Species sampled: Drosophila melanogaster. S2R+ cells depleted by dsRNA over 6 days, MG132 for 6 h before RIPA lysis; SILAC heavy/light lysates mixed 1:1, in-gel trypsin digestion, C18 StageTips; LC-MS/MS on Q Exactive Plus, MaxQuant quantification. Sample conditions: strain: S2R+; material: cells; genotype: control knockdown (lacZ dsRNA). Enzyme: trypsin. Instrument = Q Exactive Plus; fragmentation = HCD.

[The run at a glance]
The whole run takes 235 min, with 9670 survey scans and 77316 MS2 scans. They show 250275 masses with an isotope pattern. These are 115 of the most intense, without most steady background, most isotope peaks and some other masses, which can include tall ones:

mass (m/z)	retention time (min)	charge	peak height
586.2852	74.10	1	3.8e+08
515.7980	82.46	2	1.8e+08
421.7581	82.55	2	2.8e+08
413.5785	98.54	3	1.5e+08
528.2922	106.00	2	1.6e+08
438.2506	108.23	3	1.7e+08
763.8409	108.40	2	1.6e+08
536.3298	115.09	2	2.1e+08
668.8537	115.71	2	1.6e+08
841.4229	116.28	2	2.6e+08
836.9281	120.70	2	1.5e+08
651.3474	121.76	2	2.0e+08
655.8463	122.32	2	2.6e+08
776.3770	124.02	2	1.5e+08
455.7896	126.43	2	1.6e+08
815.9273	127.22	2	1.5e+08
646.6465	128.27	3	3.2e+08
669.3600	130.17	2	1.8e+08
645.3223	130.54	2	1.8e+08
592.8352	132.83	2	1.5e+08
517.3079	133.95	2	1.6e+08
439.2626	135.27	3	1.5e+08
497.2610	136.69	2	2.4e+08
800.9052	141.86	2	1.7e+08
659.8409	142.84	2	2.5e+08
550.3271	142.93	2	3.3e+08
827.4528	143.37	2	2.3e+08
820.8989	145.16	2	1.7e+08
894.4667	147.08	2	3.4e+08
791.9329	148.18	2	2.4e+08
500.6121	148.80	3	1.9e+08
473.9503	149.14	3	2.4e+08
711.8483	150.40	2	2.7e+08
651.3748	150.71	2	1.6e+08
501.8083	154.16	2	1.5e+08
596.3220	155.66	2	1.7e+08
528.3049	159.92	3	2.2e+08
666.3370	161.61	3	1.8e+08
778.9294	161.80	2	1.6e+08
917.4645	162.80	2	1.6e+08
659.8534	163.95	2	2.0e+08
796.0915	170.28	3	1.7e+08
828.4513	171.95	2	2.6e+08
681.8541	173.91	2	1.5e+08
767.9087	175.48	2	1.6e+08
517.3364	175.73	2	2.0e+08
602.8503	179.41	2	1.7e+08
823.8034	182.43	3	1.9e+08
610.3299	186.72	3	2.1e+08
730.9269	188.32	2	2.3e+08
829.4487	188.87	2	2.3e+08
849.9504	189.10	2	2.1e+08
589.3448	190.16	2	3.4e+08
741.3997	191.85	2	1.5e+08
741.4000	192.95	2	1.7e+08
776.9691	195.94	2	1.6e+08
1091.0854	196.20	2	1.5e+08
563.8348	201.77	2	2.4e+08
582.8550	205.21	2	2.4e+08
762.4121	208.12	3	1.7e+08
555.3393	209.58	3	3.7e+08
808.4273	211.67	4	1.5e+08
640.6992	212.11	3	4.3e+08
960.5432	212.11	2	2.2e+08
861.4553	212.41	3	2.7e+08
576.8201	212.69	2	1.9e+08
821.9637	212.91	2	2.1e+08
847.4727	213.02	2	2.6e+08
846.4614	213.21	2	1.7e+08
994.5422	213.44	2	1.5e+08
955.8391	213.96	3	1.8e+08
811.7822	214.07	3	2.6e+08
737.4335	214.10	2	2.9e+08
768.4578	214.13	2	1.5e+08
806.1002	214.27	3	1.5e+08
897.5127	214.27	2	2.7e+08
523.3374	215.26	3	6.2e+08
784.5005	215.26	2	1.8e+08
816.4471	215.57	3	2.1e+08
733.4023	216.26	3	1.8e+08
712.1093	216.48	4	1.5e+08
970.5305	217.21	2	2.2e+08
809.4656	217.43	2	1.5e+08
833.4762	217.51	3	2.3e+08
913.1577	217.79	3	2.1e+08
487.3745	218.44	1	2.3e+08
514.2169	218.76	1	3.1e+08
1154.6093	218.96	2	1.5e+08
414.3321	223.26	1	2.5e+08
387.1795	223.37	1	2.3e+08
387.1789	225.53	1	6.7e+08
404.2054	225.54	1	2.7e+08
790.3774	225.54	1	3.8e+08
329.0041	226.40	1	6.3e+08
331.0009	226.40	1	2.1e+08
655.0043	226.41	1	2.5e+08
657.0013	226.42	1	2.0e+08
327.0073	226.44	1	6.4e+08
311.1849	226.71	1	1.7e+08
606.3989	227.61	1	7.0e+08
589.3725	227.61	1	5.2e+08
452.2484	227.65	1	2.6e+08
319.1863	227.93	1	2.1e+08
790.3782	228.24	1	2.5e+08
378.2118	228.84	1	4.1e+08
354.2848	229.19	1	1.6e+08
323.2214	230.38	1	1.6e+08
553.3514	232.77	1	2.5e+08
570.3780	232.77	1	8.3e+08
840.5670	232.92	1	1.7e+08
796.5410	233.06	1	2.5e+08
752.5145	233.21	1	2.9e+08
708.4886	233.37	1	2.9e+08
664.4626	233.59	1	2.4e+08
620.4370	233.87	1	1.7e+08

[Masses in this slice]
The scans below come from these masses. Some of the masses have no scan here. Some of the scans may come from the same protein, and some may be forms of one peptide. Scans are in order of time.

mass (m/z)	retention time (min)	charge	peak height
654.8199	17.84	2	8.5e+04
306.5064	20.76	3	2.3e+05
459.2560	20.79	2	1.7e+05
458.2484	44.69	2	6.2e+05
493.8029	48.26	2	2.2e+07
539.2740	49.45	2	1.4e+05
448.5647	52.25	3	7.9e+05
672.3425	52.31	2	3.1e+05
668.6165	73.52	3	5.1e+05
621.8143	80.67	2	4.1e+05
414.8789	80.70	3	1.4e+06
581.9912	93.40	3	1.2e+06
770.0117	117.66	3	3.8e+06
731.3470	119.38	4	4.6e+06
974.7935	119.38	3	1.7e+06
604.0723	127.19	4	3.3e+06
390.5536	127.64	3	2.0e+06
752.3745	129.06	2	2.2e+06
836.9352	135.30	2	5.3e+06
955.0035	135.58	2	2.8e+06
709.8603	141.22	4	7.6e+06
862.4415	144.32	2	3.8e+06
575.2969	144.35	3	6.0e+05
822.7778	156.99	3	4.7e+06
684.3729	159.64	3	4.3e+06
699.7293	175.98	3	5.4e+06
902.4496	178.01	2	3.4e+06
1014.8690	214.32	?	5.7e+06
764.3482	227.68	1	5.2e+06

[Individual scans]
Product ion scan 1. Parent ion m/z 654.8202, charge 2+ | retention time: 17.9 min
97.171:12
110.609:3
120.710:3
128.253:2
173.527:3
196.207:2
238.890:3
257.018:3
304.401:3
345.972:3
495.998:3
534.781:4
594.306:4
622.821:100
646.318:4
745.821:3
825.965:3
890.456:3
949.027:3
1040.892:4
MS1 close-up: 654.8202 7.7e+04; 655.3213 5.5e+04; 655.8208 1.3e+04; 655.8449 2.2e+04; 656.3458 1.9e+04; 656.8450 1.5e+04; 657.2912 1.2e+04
Assignments: no ion series assigned
Putative peptide: not identified

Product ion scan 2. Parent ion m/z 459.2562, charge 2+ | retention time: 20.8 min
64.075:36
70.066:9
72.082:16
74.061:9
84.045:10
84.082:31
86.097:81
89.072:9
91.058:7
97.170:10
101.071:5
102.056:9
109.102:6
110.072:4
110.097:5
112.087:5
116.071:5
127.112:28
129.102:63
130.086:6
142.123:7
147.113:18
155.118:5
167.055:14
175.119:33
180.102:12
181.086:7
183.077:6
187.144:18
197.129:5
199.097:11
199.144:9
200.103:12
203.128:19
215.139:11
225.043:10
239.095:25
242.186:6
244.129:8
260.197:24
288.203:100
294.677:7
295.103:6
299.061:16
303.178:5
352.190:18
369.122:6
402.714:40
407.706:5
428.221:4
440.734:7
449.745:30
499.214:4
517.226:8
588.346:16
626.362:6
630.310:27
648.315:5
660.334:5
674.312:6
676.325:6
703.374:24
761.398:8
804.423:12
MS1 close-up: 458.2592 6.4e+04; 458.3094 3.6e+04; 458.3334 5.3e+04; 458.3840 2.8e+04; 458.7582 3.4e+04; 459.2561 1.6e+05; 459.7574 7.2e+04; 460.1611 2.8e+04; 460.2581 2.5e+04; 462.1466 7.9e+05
Assignments:
mz,ion
74.061,T immonium
84.082,K-NH3 immonium
86.097,L/I immonium
112.087,R-NH3 immonium
175.119,y1
187.144,a2
197.129,b2-H2O
215.139,b2
288.203,y2
294.677,y5++
352.190,y6++
402.714,y7++
588.346,y5
630.310,b6
703.374,y6
804.423,y7
Putative peptide: ITDKGDIR
Confidence in the match: 0.95
Other possibilities: none found

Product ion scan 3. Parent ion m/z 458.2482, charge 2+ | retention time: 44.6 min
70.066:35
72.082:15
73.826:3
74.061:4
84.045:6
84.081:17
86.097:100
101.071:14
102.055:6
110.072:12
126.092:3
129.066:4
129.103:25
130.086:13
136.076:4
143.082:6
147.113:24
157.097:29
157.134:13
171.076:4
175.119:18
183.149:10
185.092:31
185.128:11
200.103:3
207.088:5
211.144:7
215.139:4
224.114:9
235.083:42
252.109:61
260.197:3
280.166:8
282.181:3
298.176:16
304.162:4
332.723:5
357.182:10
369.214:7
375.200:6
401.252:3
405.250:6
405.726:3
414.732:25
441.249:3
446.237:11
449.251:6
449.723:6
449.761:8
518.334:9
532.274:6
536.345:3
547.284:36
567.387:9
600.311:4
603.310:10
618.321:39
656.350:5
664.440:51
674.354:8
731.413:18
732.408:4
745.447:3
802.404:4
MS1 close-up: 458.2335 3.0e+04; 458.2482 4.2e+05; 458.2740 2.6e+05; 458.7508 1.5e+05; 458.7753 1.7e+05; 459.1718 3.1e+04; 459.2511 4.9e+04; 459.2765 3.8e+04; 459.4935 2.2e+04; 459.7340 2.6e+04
Assignments:
mz,ion
70.066,P immonium
74.061,T immonium
84.045,E-H2O immonium
86.097,L/I immonium
102.055,E immonium
143.082,internal AA
157.097,a2
157.134,internal LA-CO
175.119,y1
183.149,internal PL-CO
185.092,b2
185.128,internal LA
211.144,internal PL
280.166,b3-H2O
282.181,internal PLA
298.176,b3
304.162,y2
369.214,b4
375.200,y3
405.726,y8-H2O++
414.732,y8++
446.237,y4
547.284,y5
600.311,y6-H2O
618.321,y6
Putative peptide: SPLATAAER
Confidence in the match: 0.99
Other possibilities: none found

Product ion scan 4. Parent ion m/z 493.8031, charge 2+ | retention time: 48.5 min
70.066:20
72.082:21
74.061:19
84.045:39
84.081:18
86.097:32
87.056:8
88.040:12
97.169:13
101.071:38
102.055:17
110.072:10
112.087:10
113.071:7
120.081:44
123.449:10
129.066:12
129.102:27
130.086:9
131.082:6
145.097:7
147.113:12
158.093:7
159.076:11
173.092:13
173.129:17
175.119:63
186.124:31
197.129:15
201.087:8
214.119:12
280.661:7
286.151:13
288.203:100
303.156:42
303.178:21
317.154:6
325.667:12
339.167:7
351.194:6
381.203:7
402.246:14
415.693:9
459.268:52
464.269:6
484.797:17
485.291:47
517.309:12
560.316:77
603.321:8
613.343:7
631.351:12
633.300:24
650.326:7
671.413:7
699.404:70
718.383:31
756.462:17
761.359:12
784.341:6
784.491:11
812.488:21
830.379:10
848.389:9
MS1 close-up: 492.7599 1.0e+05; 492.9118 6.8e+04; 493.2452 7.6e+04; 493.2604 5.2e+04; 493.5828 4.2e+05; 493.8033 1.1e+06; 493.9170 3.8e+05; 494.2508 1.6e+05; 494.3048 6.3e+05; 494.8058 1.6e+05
Assignments: no ion series assigned
Putative peptide: no peptide assigned

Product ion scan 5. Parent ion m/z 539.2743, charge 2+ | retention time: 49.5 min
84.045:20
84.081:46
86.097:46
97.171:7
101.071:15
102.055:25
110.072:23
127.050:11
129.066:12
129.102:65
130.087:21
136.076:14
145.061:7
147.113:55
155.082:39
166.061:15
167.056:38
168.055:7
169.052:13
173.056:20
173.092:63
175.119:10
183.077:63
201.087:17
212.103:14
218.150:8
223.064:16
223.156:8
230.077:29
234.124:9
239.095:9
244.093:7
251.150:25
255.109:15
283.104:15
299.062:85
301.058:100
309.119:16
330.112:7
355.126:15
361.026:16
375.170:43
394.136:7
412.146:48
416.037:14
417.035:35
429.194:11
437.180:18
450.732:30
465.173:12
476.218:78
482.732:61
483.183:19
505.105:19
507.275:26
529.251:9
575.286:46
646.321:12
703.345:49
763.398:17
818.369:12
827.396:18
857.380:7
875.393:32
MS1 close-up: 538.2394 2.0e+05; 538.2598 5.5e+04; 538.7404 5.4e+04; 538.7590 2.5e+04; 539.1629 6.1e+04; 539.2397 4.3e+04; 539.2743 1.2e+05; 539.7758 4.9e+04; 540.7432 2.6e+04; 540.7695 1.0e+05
Assignments: no ion series assigned
Putative peptide: no peptide assigned
A peptide near this m/z would explain some peaks: EAGDGAVTC(+125.05)K (2+), giving y1 147.113, b2 201.087, y2 375.170, y3 476.218, y4 575.286, y5 646.321, y6 703.345, y7 818.369, y8 875.393

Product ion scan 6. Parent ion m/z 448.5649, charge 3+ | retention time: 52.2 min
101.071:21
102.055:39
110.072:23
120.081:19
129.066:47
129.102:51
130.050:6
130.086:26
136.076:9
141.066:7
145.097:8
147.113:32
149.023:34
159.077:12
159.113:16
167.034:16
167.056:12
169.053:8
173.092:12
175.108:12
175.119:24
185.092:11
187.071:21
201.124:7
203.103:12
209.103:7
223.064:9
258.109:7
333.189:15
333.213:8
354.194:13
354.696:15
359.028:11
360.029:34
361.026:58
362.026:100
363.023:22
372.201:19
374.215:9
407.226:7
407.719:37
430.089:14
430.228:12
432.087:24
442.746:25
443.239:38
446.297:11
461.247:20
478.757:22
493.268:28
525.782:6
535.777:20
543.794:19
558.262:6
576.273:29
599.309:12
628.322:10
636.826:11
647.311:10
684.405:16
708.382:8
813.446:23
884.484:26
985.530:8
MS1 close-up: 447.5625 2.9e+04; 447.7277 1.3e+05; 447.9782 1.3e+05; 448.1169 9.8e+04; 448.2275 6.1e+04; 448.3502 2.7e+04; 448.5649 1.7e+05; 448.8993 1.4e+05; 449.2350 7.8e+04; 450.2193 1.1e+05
Assignments:
mz,ion
101.071,a2
102.055,E immonium
110.072,H immonium
129.066,b2
129.102,y1-H2O
130.086,y1-NH3
147.113,y1
258.109,b3
333.213,y3
407.226,y7++
442.746,y8++
446.297,y4
493.268,y9++
543.794,y10++
599.309,y11-H2O++
636.826,y12++
684.405,y6
813.446,y7
884.484,y8
985.530,y9
Putative peptide: AGETTAETHLSVK
Confidence in the match: 0.99
Other possibilities: none found

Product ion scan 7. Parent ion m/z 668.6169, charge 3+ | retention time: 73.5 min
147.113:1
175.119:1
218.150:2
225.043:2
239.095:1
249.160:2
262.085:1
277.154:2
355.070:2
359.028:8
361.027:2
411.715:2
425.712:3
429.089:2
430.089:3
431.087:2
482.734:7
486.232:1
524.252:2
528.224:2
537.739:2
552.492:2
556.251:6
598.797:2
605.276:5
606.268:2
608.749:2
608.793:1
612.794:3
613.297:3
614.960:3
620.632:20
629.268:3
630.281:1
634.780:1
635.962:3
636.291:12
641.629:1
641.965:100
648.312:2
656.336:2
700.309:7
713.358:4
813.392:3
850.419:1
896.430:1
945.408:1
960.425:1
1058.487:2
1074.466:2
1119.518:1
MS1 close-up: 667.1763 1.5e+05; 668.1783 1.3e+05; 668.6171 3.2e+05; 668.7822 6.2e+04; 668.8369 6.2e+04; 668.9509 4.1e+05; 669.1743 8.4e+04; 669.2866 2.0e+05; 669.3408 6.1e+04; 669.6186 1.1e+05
Assignments: no ion series assigned
Putative peptide: no peptide assigned

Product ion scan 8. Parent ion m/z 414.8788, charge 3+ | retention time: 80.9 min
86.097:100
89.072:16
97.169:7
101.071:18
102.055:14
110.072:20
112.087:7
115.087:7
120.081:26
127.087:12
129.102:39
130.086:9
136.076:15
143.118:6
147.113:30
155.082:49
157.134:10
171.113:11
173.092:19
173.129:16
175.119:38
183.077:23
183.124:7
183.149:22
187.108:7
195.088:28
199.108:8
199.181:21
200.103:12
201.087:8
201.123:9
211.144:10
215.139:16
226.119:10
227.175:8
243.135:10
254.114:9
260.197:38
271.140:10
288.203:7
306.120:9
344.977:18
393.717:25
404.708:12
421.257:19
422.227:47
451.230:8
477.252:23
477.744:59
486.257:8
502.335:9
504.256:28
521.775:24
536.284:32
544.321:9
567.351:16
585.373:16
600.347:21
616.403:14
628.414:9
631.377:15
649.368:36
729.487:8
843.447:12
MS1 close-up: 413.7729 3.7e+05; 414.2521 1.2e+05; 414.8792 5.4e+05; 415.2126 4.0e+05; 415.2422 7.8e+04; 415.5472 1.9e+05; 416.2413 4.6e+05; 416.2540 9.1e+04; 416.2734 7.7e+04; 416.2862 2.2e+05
Assignments:
mz,ion
86.097,L/I immonium
101.071,Q immonium
102.055,a1
110.072,H immonium
112.087,R-NH3 immonium
120.081,F immonium
173.092,a2
175.119,y1
183.077,b2-H2O
195.088,internal GH
200.103,internal AQ
201.087,b2
254.114,b3-H2O
271.140,internal AAQ
393.717,y6++
421.257,y3
422.227,y7++
477.252,y8-H2O++
477.744,y8-NH3++
486.257,y8++
521.775,y9++
536.284,y4
649.368,y5
843.447,y7
Putative peptide: EAAQGHLDFVR
Confidence in the match: 0.99
Other possibilities: none found

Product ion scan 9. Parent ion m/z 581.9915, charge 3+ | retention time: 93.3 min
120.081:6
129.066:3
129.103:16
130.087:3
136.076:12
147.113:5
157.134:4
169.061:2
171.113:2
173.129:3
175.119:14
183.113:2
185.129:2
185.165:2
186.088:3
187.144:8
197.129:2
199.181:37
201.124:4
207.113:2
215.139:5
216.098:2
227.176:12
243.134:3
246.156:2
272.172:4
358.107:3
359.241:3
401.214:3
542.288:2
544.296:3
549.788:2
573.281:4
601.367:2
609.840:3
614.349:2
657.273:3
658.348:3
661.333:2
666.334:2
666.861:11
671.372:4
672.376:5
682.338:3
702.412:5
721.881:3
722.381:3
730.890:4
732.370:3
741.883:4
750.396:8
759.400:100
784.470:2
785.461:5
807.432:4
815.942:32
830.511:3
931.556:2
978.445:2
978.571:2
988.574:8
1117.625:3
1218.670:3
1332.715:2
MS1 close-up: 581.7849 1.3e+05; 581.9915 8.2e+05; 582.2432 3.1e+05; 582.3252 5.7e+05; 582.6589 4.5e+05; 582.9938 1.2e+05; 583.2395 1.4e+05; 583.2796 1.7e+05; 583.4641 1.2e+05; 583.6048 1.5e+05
Assignments:
mz,ion
157.134,internal IA-CO
171.113,internal LG
175.119,y1
185.129,internal IA
186.088,internal GQ
199.181,a2
215.139,internal EL-CO
216.098,internal NT
227.176,b2
243.134,internal EL
246.156,y2
359.241,y3
544.296,y15+++
601.367,y5
609.840,y11++
658.348,y12-NH3++
666.861,y12++
702.412,y6
721.881,y13-H2O++
722.381,y13-NH3++
730.890,y13++
750.396,y14-H2O++
759.400,y14++
807.432,y15-NH3++
815.942,y15++
830.511,y7
931.556,y8
988.574,y9
1117.625,y10
1218.670,y11
1332.715,y12
Putative peptide: ILGQNTEGTKTELIAR
Confidence in the match: 0.99
Other possibilities: none found

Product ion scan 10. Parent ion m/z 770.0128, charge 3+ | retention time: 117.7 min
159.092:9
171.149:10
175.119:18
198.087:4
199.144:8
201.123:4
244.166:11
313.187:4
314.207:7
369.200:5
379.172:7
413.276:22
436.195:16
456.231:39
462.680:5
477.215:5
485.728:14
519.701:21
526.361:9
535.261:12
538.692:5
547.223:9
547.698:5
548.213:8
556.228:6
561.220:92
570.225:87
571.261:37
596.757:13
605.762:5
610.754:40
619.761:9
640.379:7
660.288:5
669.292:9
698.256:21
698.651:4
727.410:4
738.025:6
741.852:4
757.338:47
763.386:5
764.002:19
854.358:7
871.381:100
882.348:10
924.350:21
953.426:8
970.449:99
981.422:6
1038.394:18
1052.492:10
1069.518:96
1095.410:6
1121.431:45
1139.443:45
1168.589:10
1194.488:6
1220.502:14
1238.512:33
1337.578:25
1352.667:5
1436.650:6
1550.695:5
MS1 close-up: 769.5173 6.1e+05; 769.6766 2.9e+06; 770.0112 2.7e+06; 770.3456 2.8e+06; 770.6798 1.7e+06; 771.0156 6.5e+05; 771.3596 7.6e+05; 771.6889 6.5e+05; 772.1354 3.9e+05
Assignments:
mz,ion
159.092,W immonium
171.149,internal VV-CO
175.119,y1
199.144,internal VV
201.123,internal TV
313.187,internal VVN
369.200,y3
379.172,y6++
436.195,y7++
456.231,y4
462.680,b8++
477.215,y8-NH3++
485.728,y8++
519.701,b9++
535.261,y9++
561.220,b10-H2O++
570.225,b10++
571.261,y5
610.754,b11-H2O++
619.761,b11++
660.288,b12-H2O++
669.292,b12++
698.256,b6
757.338,y6
764.002,parent-NH3+++
854.358,y7-NH3
871.381,y7
924.350,b8
953.426,y8-NH3
970.449,y8
1038.394,b9
1052.492,y9-NH3
1069.518,y9
1121.431,b10-H2O
1139.443,b10
1168.589,y10
1220.502,b11-H2O
1238.512,b11
1337.578,b12
1436.650,b13
1550.695,b14
Putative peptide: C(+125.05)GSTHSPENTVVVNWDSGHR selected as M+1
Confidence in the match: 0.99
Other possibilities: none found

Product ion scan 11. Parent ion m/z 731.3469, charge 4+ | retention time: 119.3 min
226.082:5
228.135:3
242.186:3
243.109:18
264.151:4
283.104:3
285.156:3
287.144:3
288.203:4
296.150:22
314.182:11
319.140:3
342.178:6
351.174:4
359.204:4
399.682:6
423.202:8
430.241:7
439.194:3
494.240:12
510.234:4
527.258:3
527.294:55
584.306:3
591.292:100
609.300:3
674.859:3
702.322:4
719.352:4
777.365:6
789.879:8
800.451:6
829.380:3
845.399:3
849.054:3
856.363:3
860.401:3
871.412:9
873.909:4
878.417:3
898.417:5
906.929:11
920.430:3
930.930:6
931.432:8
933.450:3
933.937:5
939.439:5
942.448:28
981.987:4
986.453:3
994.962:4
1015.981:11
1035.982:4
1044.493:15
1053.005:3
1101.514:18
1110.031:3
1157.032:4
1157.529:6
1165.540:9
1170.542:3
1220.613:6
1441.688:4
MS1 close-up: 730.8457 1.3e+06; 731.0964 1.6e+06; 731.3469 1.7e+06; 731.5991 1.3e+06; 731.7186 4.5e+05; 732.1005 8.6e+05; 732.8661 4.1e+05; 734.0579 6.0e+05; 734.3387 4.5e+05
Assignments:
mz,ion
226.082,b3-NH3
243.109,b3
264.151,y5-CH4SO++
285.156,internal ANV
287.144,y5-H2O++
296.150,y5++
314.182,a4
319.140,internal FGN
342.178,b4
351.174,y6-H2O++
359.204,y3-CH4SO
423.202,y3
430.241,y4-CH4SO
439.194,b5-NH3
494.240,y4
510.234,b6-NH3
527.258,b6
527.294,y5-CH4SO
591.292,y5
609.300,b7-NH3
702.322,y6-NH3
719.352,y6
777.365,b23+++
789.879,b16++
860.401,y24+++
871.412,b17++
898.417,b18-NH3++
906.929,b18++
933.937,b19-NH3++
942.448,b19++
1015.981,b20++
1035.982,b21-NH3++
1044.493,b21++
1101.514,b22++
1157.032,b23-NH3++
1157.529,b23-NH3++ iso1
1165.540,b23++
1170.542,b12
1441.688,b15
Putative peptide: GANVNAVDKEGDSALHYAAFGNQPATM(+15.99)R selected as M+2
Confidence in the match: 0.99
Other possibilities: none found

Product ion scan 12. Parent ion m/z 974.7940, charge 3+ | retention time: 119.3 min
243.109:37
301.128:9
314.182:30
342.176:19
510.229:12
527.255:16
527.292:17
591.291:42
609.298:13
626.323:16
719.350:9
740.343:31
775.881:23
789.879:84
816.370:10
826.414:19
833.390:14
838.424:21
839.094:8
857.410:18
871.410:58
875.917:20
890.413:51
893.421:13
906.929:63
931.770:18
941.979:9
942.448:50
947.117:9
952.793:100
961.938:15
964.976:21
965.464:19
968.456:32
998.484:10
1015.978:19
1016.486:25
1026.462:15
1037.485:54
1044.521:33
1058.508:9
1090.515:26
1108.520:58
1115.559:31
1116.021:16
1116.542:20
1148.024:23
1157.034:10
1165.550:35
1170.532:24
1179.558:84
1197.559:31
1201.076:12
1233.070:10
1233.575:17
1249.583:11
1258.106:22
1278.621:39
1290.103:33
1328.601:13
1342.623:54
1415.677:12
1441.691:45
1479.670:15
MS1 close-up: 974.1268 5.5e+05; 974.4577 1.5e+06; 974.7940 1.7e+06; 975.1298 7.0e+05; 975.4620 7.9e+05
Assignments:
mz,ion
243.109,b3
301.128,internal HY
314.182,a4
342.176,b4
510.229,b6-NH3
527.255,b6
527.292,y5-CH4SO
591.291,y5
609.298,b7-NH3
626.323,b7
719.350,y6
740.343,y13++
789.879,b16++
816.370,y7-NH3
826.414,y8-CH4SO
833.390,y7
871.410,b17++
875.917,y16++
890.413,y8
893.421,y25+++
906.929,b18++
942.448,b19++
952.793,parent-CH4SO+++
961.938,y18++
968.456,parent-NH3+++
998.484,b10
1015.978,b20++
1016.486,b20++ iso1
1026.462,y19++
1037.485,y9
1044.521,y10-CH4SO
1058.508,y20-CH4SO++
1090.515,y20++
1108.520,y10
1115.559,y11-CH4SO
1116.021,y21-CH4SO++
1148.024,y21++
1157.034,b23-NH3++
1165.550,b23++
1170.532,b12
1179.558,y11
1197.559,y22++
1201.076,y23-CH4SO++
1233.070,y23++
1233.575,y23++ iso1
1249.583,b25++
1258.106,y24-CH4SO++
1278.621,y12-CH4SO
1290.103,y24++
1328.601,b14
1342.623,y12
1415.677,y13-CH4SO
1441.691,b15
1479.670,y13
Putative peptide: GANVNAVDKEGDSALHYAAFGNQPATM(+15.99)R selected as M+2
Confidence in the match: 0.98
Other possibilities: none found

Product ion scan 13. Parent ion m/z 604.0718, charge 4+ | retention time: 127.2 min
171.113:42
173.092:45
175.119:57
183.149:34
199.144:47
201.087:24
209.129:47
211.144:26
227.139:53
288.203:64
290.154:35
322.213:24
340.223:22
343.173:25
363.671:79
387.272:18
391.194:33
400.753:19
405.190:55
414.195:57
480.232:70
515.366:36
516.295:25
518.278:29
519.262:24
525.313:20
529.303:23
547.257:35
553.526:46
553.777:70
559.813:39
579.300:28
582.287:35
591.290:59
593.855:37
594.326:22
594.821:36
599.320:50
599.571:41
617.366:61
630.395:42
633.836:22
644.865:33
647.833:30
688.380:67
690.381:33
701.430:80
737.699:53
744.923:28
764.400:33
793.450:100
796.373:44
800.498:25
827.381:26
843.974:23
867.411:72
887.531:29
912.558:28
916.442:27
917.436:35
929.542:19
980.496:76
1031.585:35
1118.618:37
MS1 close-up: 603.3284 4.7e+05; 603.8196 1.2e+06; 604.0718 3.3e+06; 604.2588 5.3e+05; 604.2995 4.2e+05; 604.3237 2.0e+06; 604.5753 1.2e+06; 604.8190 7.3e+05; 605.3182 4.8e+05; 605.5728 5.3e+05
Assignments:
mz,ion
171.113,internal GL
175.119,y1
183.149,internal PL-CO
211.144,internal PL
290.154,b5++
343.173,b3
363.671,b6++
387.272,y3
400.753,y7++
405.190,b7-H2O++
414.195,b7++
480.232,b4
515.366,y4
516.295,y10++
518.278,y20++++
519.262,b9++
529.303,y16+++
553.777,b10-H2O++
559.813,y11++
579.300,b5
582.287,b11-H2O++
591.290,b11++
599.320,parent-H2O++++
599.571,parent-NH3++++
630.395,y5
644.865,y13++
647.833,b12++
688.380,y14++
701.430,y6
744.923,y15++
793.450,y16++
800.498,y7
827.381,b7
843.974,y17++
887.531,y8
1031.585,y10
1118.618,y11
Putative peptide: RADHVM(+15.99)TPLSGLSGSSVADKLVR selected as M+1
Confidence in the match: 0.99
Other possibilities: none found

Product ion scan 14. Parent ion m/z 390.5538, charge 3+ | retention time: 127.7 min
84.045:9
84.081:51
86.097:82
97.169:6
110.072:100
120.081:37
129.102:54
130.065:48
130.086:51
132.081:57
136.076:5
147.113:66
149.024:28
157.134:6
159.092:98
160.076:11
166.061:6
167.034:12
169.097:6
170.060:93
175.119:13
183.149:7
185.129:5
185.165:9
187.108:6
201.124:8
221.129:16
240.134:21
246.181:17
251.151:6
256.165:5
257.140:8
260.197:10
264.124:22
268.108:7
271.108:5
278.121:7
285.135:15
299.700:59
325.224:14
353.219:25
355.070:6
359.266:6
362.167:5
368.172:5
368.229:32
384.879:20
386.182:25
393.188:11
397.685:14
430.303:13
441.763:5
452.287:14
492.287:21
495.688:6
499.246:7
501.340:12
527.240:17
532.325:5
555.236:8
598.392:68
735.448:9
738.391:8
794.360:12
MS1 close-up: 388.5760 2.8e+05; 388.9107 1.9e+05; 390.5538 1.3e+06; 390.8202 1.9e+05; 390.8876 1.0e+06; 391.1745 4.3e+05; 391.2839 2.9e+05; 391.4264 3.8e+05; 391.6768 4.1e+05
Assignments:
mz,ion
84.081,K-NH3 immonium
86.097,L/I immonium
110.072,H immonium
120.081,F immonium
129.102,y1-H2O
130.086,y1-NH3
147.113,y1
157.134,internal AL-CO
159.092,W immonium
169.097,internal PA
185.129,internal AL
240.134,internal PAA
246.181,y2
256.165,internal AAL
257.140,internal FH-CO
285.135,internal FH
299.700,y6++
353.219,internal PAAL
359.266,y3
368.172,internal TFH-H2O
368.229,y7++
384.879,parent-NH3+++
386.182,internal TFH
430.303,y4
441.763,y8++
452.287,internal PAALV
492.287,y9++
501.340,y5
598.392,y6
735.448,y7
Putative peptide: WTFHPAALVK
Confidence in the match: 0.99
Other possibilities: none found

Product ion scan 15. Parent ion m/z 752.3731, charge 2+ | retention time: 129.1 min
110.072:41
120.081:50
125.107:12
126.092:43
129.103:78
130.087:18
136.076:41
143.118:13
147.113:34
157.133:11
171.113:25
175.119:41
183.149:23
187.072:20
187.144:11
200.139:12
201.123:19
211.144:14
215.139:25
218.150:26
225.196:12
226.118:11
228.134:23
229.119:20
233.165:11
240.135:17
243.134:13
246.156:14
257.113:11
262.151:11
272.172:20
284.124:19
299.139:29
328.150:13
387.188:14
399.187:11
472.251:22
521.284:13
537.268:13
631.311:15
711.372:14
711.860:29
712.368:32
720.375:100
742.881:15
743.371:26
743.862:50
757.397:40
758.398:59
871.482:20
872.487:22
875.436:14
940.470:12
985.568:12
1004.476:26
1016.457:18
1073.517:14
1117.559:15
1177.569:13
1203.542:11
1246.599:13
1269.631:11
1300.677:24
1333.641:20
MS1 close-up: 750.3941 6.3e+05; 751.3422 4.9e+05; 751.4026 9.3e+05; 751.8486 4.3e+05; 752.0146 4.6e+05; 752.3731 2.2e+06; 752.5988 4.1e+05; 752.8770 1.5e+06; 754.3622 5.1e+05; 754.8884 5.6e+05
Assignments:
mz,ion
175.119,y1
240.135,b2-H2O
387.188,b3
472.251,y4-H2O
743.371,parent-H2O++
743.862,parent-NH3++
757.397,y6-H2O
1004.476,y8
1117.559,y9
1246.599,y10
Putative peptide: KEELDNERSVER
Confidence in the match: 0.65
Other possibilities: none found

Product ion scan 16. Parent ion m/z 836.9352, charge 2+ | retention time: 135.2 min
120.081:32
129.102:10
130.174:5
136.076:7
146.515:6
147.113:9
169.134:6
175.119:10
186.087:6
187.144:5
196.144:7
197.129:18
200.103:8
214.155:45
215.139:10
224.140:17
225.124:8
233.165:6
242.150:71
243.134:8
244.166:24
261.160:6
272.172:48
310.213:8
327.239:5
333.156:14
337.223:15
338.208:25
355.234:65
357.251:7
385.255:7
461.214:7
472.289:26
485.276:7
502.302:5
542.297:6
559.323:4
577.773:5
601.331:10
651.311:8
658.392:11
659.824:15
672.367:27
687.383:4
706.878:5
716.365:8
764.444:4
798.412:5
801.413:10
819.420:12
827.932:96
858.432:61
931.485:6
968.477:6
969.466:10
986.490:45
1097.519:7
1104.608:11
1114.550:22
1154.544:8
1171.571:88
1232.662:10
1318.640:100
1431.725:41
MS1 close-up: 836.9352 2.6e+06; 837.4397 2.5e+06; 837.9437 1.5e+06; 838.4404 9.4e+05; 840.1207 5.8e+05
Assignments:
mz,ion
120.081,F immonium
175.119,y1
186.087,internal GQ
214.155,a2
224.140,b2-H2O
225.124,b2-NH3
233.165,internal IF-CO
242.150,b2
261.160,internal IF
272.172,y2
327.239,a3
333.156,internal FGQ
337.223,b3-H2O
338.208,b3-NH3
355.234,b3
385.255,y3
461.214,internal FGQQ
472.289,y4
485.276,b4-NH3
502.302,b4
542.297,b5-NH3
559.323,b5
577.773,y11-NH3++
601.331,y5
651.311,y12-NH3++
659.824,y12++
672.367,y6
687.383,b6
716.365,y13++
798.412,b7-NH3
801.413,y7
827.932,parent-H2O++
858.432,y8
968.477,y9-H2O
969.466,y9-NH3
986.490,y9
1097.519,y10-NH3
1114.550,y10
1154.544,y11-NH3
1171.571,y11
1318.640,y12
1431.725,y13
Putative peptide: QLIFGQQGEAESLPR
Confidence in the match: 0.99
Other possibilities: none found

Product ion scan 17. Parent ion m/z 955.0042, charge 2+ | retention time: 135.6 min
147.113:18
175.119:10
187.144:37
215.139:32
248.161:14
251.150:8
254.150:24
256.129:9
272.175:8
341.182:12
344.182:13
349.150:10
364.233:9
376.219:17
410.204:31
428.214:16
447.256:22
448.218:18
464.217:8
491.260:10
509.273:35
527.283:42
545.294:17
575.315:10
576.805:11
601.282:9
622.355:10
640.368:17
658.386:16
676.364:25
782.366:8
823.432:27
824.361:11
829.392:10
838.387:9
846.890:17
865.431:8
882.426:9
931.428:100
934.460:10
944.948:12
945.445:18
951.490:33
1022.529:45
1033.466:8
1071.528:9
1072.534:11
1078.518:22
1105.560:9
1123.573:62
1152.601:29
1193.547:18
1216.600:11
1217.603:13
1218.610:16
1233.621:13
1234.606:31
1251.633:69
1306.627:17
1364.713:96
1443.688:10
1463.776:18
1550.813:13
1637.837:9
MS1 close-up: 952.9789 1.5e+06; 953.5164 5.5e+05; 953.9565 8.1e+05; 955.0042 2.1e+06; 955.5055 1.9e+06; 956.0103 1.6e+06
Assignments:
mz,ion
147.113,y1
248.161,y2
254.150,b3-H2O
341.182,b4-H2O
376.219,y4
428.214,b5-H2O
447.256,y5
448.218,internal TAQF
527.283,b6-H2O
545.294,b6
575.315,y6
640.368,b7-H2O
676.364,y7
823.432,y8
934.460,y9-NH3
951.490,y9
1022.529,y10
1105.560,y11-H2O
1123.573,y11
1233.621,y12-H2O
1234.606,y12-NH3
1251.633,y12
1364.713,y13
1463.776,y14
1550.813,y15
1637.837,y16
Putative peptide: ATVSSVIQTAQFTQAGATK
Confidence in the match: 0.99
Other possibilities: none found

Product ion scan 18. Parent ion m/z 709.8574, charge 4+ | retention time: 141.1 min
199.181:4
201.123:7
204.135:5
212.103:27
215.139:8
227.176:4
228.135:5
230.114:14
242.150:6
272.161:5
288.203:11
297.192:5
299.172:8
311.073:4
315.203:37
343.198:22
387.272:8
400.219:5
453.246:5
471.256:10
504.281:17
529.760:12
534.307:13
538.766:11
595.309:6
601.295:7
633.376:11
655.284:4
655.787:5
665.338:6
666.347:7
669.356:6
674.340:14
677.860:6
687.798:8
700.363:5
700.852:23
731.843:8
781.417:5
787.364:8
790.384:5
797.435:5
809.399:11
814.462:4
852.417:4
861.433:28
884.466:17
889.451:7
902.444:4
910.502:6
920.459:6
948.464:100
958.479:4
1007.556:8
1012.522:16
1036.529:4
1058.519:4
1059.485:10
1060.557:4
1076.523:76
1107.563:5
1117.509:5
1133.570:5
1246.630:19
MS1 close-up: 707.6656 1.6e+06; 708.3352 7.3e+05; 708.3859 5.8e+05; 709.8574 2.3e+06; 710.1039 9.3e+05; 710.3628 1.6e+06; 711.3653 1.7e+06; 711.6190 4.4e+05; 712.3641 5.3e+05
Assignments:
mz,ion
204.135,y2
215.139,a2
731.843,y14++
787.364,y15-NH3++
852.417,y16++
902.444,b8-H2O
920.459,b8
1133.570,b10
Putative peptide: ELLQHNANVNIQDSYGDTALHDAIGK
Confidence in the match: 0.60
Other possibilities: none found

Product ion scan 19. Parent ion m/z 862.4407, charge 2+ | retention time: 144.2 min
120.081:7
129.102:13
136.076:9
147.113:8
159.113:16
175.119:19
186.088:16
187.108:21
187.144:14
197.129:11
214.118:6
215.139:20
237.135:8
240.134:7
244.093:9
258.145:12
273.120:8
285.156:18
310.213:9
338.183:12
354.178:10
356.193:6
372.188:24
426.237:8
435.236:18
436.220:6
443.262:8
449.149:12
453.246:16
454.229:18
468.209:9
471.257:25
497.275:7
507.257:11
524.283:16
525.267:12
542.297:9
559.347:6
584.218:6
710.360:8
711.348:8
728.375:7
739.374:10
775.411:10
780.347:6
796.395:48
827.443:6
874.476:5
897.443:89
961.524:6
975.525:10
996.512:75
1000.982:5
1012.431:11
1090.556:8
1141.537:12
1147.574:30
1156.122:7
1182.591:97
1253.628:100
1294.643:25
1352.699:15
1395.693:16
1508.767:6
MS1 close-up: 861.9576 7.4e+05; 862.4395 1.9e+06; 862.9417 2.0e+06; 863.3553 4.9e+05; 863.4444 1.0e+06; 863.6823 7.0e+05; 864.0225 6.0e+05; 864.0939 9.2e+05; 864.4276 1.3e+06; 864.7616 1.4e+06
Assignments:
mz,ion
136.076,Y immonium
159.113,a2
175.119,y1
186.088,internal AN
187.108,b2
214.118,internal NV
240.134,b3-H2O
258.145,b3
285.156,internal VAN
338.183,y2
354.178,b4-H2O
356.193,internal ANVA
372.188,b4
443.262,a5
453.246,b5-H2O
454.229,b5-NH3
471.257,b5
524.283,b6-H2O
525.267,b6-NH3
542.297,b6
710.360,b7-H2O
711.348,b7-NH3
728.375,b7
739.374,y6
796.395,y7
827.443,b8
897.443,y8
996.512,y9
1182.591,y10
1253.628,y11
1352.699,y12
Putative peptide: SVANVAWVTGSTNVYR
Confidence in the match: 0.99
Other possibilities: none found

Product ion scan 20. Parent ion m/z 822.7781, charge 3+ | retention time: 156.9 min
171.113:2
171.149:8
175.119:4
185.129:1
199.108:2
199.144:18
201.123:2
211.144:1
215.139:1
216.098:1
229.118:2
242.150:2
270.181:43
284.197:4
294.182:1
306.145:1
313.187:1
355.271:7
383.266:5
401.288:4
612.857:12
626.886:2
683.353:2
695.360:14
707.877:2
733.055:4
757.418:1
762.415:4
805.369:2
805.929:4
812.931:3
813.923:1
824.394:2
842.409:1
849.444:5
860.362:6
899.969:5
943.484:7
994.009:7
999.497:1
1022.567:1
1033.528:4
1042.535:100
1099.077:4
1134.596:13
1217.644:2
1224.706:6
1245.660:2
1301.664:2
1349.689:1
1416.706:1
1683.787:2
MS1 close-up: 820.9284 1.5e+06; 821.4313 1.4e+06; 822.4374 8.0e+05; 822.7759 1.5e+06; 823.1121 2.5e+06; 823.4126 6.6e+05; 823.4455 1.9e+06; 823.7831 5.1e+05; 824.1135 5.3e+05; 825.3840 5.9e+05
Assignments:
mz,ion
171.113,internal VA
171.149,a2
175.119,y1
185.129,internal AL
199.108,internal PT
199.144,b2
201.123,internal DL-CO
211.144,internal LP
229.118,internal DL
270.181,b3
284.197,internal VAL
355.271,a4
383.266,b4
401.288,y3
612.857,y11++
733.055,y21+++
757.418,y7
762.415,y14++
805.929,y15++
849.444,y16++
899.969,y17++
943.484,y18++
994.009,y19++
1033.528,b21++
1042.535,y20++
1099.077,y21++
1134.596,y22++
1224.706,y11
Putative peptide: VVALPTSTSSPSDPTRLPSGDLLR
Confidence in the match: 0.99
Other possibilities: none found

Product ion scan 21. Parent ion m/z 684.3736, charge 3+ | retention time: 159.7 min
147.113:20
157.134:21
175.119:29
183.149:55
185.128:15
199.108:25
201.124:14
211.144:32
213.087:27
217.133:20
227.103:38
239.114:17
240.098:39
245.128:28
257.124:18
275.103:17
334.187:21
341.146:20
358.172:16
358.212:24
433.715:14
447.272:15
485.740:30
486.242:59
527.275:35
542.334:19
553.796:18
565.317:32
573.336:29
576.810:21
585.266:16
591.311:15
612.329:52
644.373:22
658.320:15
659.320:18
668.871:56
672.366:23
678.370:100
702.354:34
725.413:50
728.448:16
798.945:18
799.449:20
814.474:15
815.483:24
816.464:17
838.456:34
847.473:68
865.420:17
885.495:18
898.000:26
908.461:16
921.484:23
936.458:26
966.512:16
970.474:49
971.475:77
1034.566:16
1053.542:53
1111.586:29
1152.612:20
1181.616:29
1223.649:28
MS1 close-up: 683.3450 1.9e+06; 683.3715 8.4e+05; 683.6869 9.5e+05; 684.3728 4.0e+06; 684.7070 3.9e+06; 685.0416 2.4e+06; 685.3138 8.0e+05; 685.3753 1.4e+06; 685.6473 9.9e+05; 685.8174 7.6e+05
Assignments:
mz,ion
157.134,internal LA-CO
175.119,y1
185.128,internal LA
199.108,internal TP
217.133,internal PF-CO
239.114,b2-H2O
240.098,b2-NH3
245.128,internal PF
257.124,b2
341.146,b3-NH3
358.172,b3
358.212,internal PFL
527.275,y10++
542.334,internal PFLLA
565.317,y16+++
573.336,y5
576.810,y11++
585.266,b5-NH3
612.329,y12++
644.373,y6
668.871,y13++
678.370,parent-H2O+++
725.413,y14++
798.945,y15++
799.449,y15++ iso1
838.456,y8
847.473,y16++
898.000,y17++
966.512,y9
1053.542,y10
1152.612,y11
1223.649,y12
Putative peptide: QQTPFLLAVSQGHAGVIER
Confidence in the match: 0.99
Other possibilities: none found

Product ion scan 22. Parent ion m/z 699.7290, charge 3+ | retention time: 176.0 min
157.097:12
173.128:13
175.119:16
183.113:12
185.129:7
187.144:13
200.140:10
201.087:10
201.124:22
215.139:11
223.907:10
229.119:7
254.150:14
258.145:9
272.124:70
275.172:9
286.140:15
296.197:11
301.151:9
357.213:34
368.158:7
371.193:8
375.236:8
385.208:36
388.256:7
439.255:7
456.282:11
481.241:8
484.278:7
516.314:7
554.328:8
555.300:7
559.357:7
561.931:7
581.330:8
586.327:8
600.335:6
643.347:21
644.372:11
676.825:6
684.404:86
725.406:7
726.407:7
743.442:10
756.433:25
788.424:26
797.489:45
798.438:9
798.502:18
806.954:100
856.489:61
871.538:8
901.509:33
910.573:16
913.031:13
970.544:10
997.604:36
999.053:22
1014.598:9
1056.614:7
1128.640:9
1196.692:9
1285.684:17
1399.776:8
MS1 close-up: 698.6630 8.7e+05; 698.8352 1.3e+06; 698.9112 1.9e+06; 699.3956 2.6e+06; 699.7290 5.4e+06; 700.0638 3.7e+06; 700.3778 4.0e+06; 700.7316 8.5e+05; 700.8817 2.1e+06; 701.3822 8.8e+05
Assignments:
mz,ion
157.097,b2
173.128,internal VT-CO
183.113,internal VT-H2O
187.144,internal TI-CO
201.124,internal VT
215.139,internal TI
229.119,internal DL
258.145,y2-NH3
272.124,b3
275.172,y2
286.140,internal GDL
357.213,a4
385.208,b4
388.256,y3
456.282,a5
484.278,b5
516.314,y4
586.327,y10++
643.347,y11++
644.372,y5
726.407,y6-NH3
743.442,y6
756.433,y13++
798.438,y14-NH3++
806.954,y14++
856.489,y15++
871.538,y7
913.031,y16++
970.544,y17++
999.053,y18++
1056.614,y9
1285.684,y11
Putative peptide: VGDLVTIINDANKVQQLQK selected as M+1
Confidence in the match: 0.99
Other possibilities: none found

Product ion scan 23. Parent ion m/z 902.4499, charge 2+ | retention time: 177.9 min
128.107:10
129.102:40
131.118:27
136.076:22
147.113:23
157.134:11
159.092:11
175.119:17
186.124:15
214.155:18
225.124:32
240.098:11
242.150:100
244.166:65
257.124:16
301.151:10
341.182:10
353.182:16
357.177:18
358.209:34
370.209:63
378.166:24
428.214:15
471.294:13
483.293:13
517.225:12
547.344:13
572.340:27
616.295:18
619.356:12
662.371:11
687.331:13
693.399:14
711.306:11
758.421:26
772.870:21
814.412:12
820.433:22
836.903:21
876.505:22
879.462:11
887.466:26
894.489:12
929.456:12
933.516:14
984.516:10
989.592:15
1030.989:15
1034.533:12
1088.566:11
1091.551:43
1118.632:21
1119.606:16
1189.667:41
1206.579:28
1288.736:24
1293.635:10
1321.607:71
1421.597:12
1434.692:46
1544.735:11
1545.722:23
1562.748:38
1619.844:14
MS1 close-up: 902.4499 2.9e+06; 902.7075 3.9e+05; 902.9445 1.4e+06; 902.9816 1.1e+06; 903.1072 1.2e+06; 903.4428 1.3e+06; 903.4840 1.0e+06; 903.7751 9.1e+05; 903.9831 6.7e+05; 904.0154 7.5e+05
Assignments:
mz,ion
129.102,y1-H2O
147.113,y1
159.092,W immonium
214.155,a2
225.124,b2-NH3
242.150,b2
244.166,y2
257.124,internal QQ
341.182,y3-NH3
353.182,b3-NH3
357.177,internal QLD
358.209,y3
370.209,b3
471.294,y4
483.293,b4
572.340,y5
758.421,y6
772.870,y13-H2O++
836.903,y14-H2O++
887.466,y7
1034.533,y8
1091.551,y9
1206.579,y10
1321.607,y11
1434.692,y12
1544.735,y13-H2O
1545.722,y13-NH3
1562.748,y13
Putative peptide: IQQLDDGFEWTLNPK
Confidence in the match: 0.99
Other possibilities: none found

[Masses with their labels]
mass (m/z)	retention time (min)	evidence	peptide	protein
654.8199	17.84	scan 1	no label	-
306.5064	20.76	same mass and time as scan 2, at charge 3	ITDKGDIR	mib2
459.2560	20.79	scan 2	ITDKGDIR	mib2
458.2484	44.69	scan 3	SPLATAAER	mib2
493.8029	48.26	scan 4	no label	-
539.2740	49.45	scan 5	no label	-
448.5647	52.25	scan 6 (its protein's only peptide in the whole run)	AGETTAETHLSVK	Dscam1 (rests on one peptide)
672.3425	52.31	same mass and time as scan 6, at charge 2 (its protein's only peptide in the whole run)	AGETTAETHLSVK	Dscam1 (rests on one peptide)
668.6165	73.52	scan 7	no label	-
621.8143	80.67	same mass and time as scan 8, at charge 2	EAAQGHLDFVR	mib2
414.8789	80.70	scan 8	EAAQGHLDFVR	mib2
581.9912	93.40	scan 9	ILGQNTEGTKTELIAR	ORF
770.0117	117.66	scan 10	C(+125.05)GSTHSPENTVVVNWDSGHR selected as M+1	mib2
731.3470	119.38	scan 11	GANVNAVDKEGDSALHYAAFGNQPATM(+15.99)R selected as M+2	mib2
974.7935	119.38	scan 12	GANVNAVDKEGDSALHYAAFGNQPATM(+15.99)R selected as M+2	mib2
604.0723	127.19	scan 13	RADHVM(+15.99)TPLSGLSGSSVADKLVR selected as M+1	mib2
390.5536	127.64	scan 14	WTFHPAALVK	mib2
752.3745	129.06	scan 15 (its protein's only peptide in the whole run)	KEELDNERSVER (uncertain)	CG12239-PA (A9YIY1), if the peptide is right (rests on one peptide)
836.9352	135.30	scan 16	QLIFGQQGEAESLPR	mib2
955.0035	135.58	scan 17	ATVSSVIQTAQFTQAGATK	ORF
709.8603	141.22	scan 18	ELLQHNANVNIQDSYGDTALHDAIGK (uncertain)	mib2, if the peptide is right
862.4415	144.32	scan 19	SVANVAWVTGSTNVYR	mib2
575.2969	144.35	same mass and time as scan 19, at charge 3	SVANVAWVTGSTNVYR	mib2
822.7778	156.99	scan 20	VVALPTSTSSPSDPTRLPSGDLLR	mib2
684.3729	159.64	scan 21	QQTPFLLAVSQGHAGVIER	mib2
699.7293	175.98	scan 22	VGDLVTIINDANKVQQLQK selected as M+1	mib2
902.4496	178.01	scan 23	IQQLDDGFEWTLNPK	mib2
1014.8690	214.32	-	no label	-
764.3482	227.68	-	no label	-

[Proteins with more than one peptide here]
- Scans 2, 3, 8, 10, 11, 12, 13, 14, 16, 19, 20, 21, 22 and 23: 13 peptides of RING-type E3 ubiquitin transferase (mib2, Q9VJ14). These scans cover residues 38-57, 193-208, 295-302, 312-321, 327-345, 375-389, 396-404, 415-448, 487-514, 665-683, 779-793 and 968-991 of its 1049 residues. Scan 18 may belong here too.
- Scans 9 and 17: 2 peptides of RNA-directed DNA polymerase (ORF, Q94885). These scans cover residues 21-36 and 137-155 of its 1494 residues.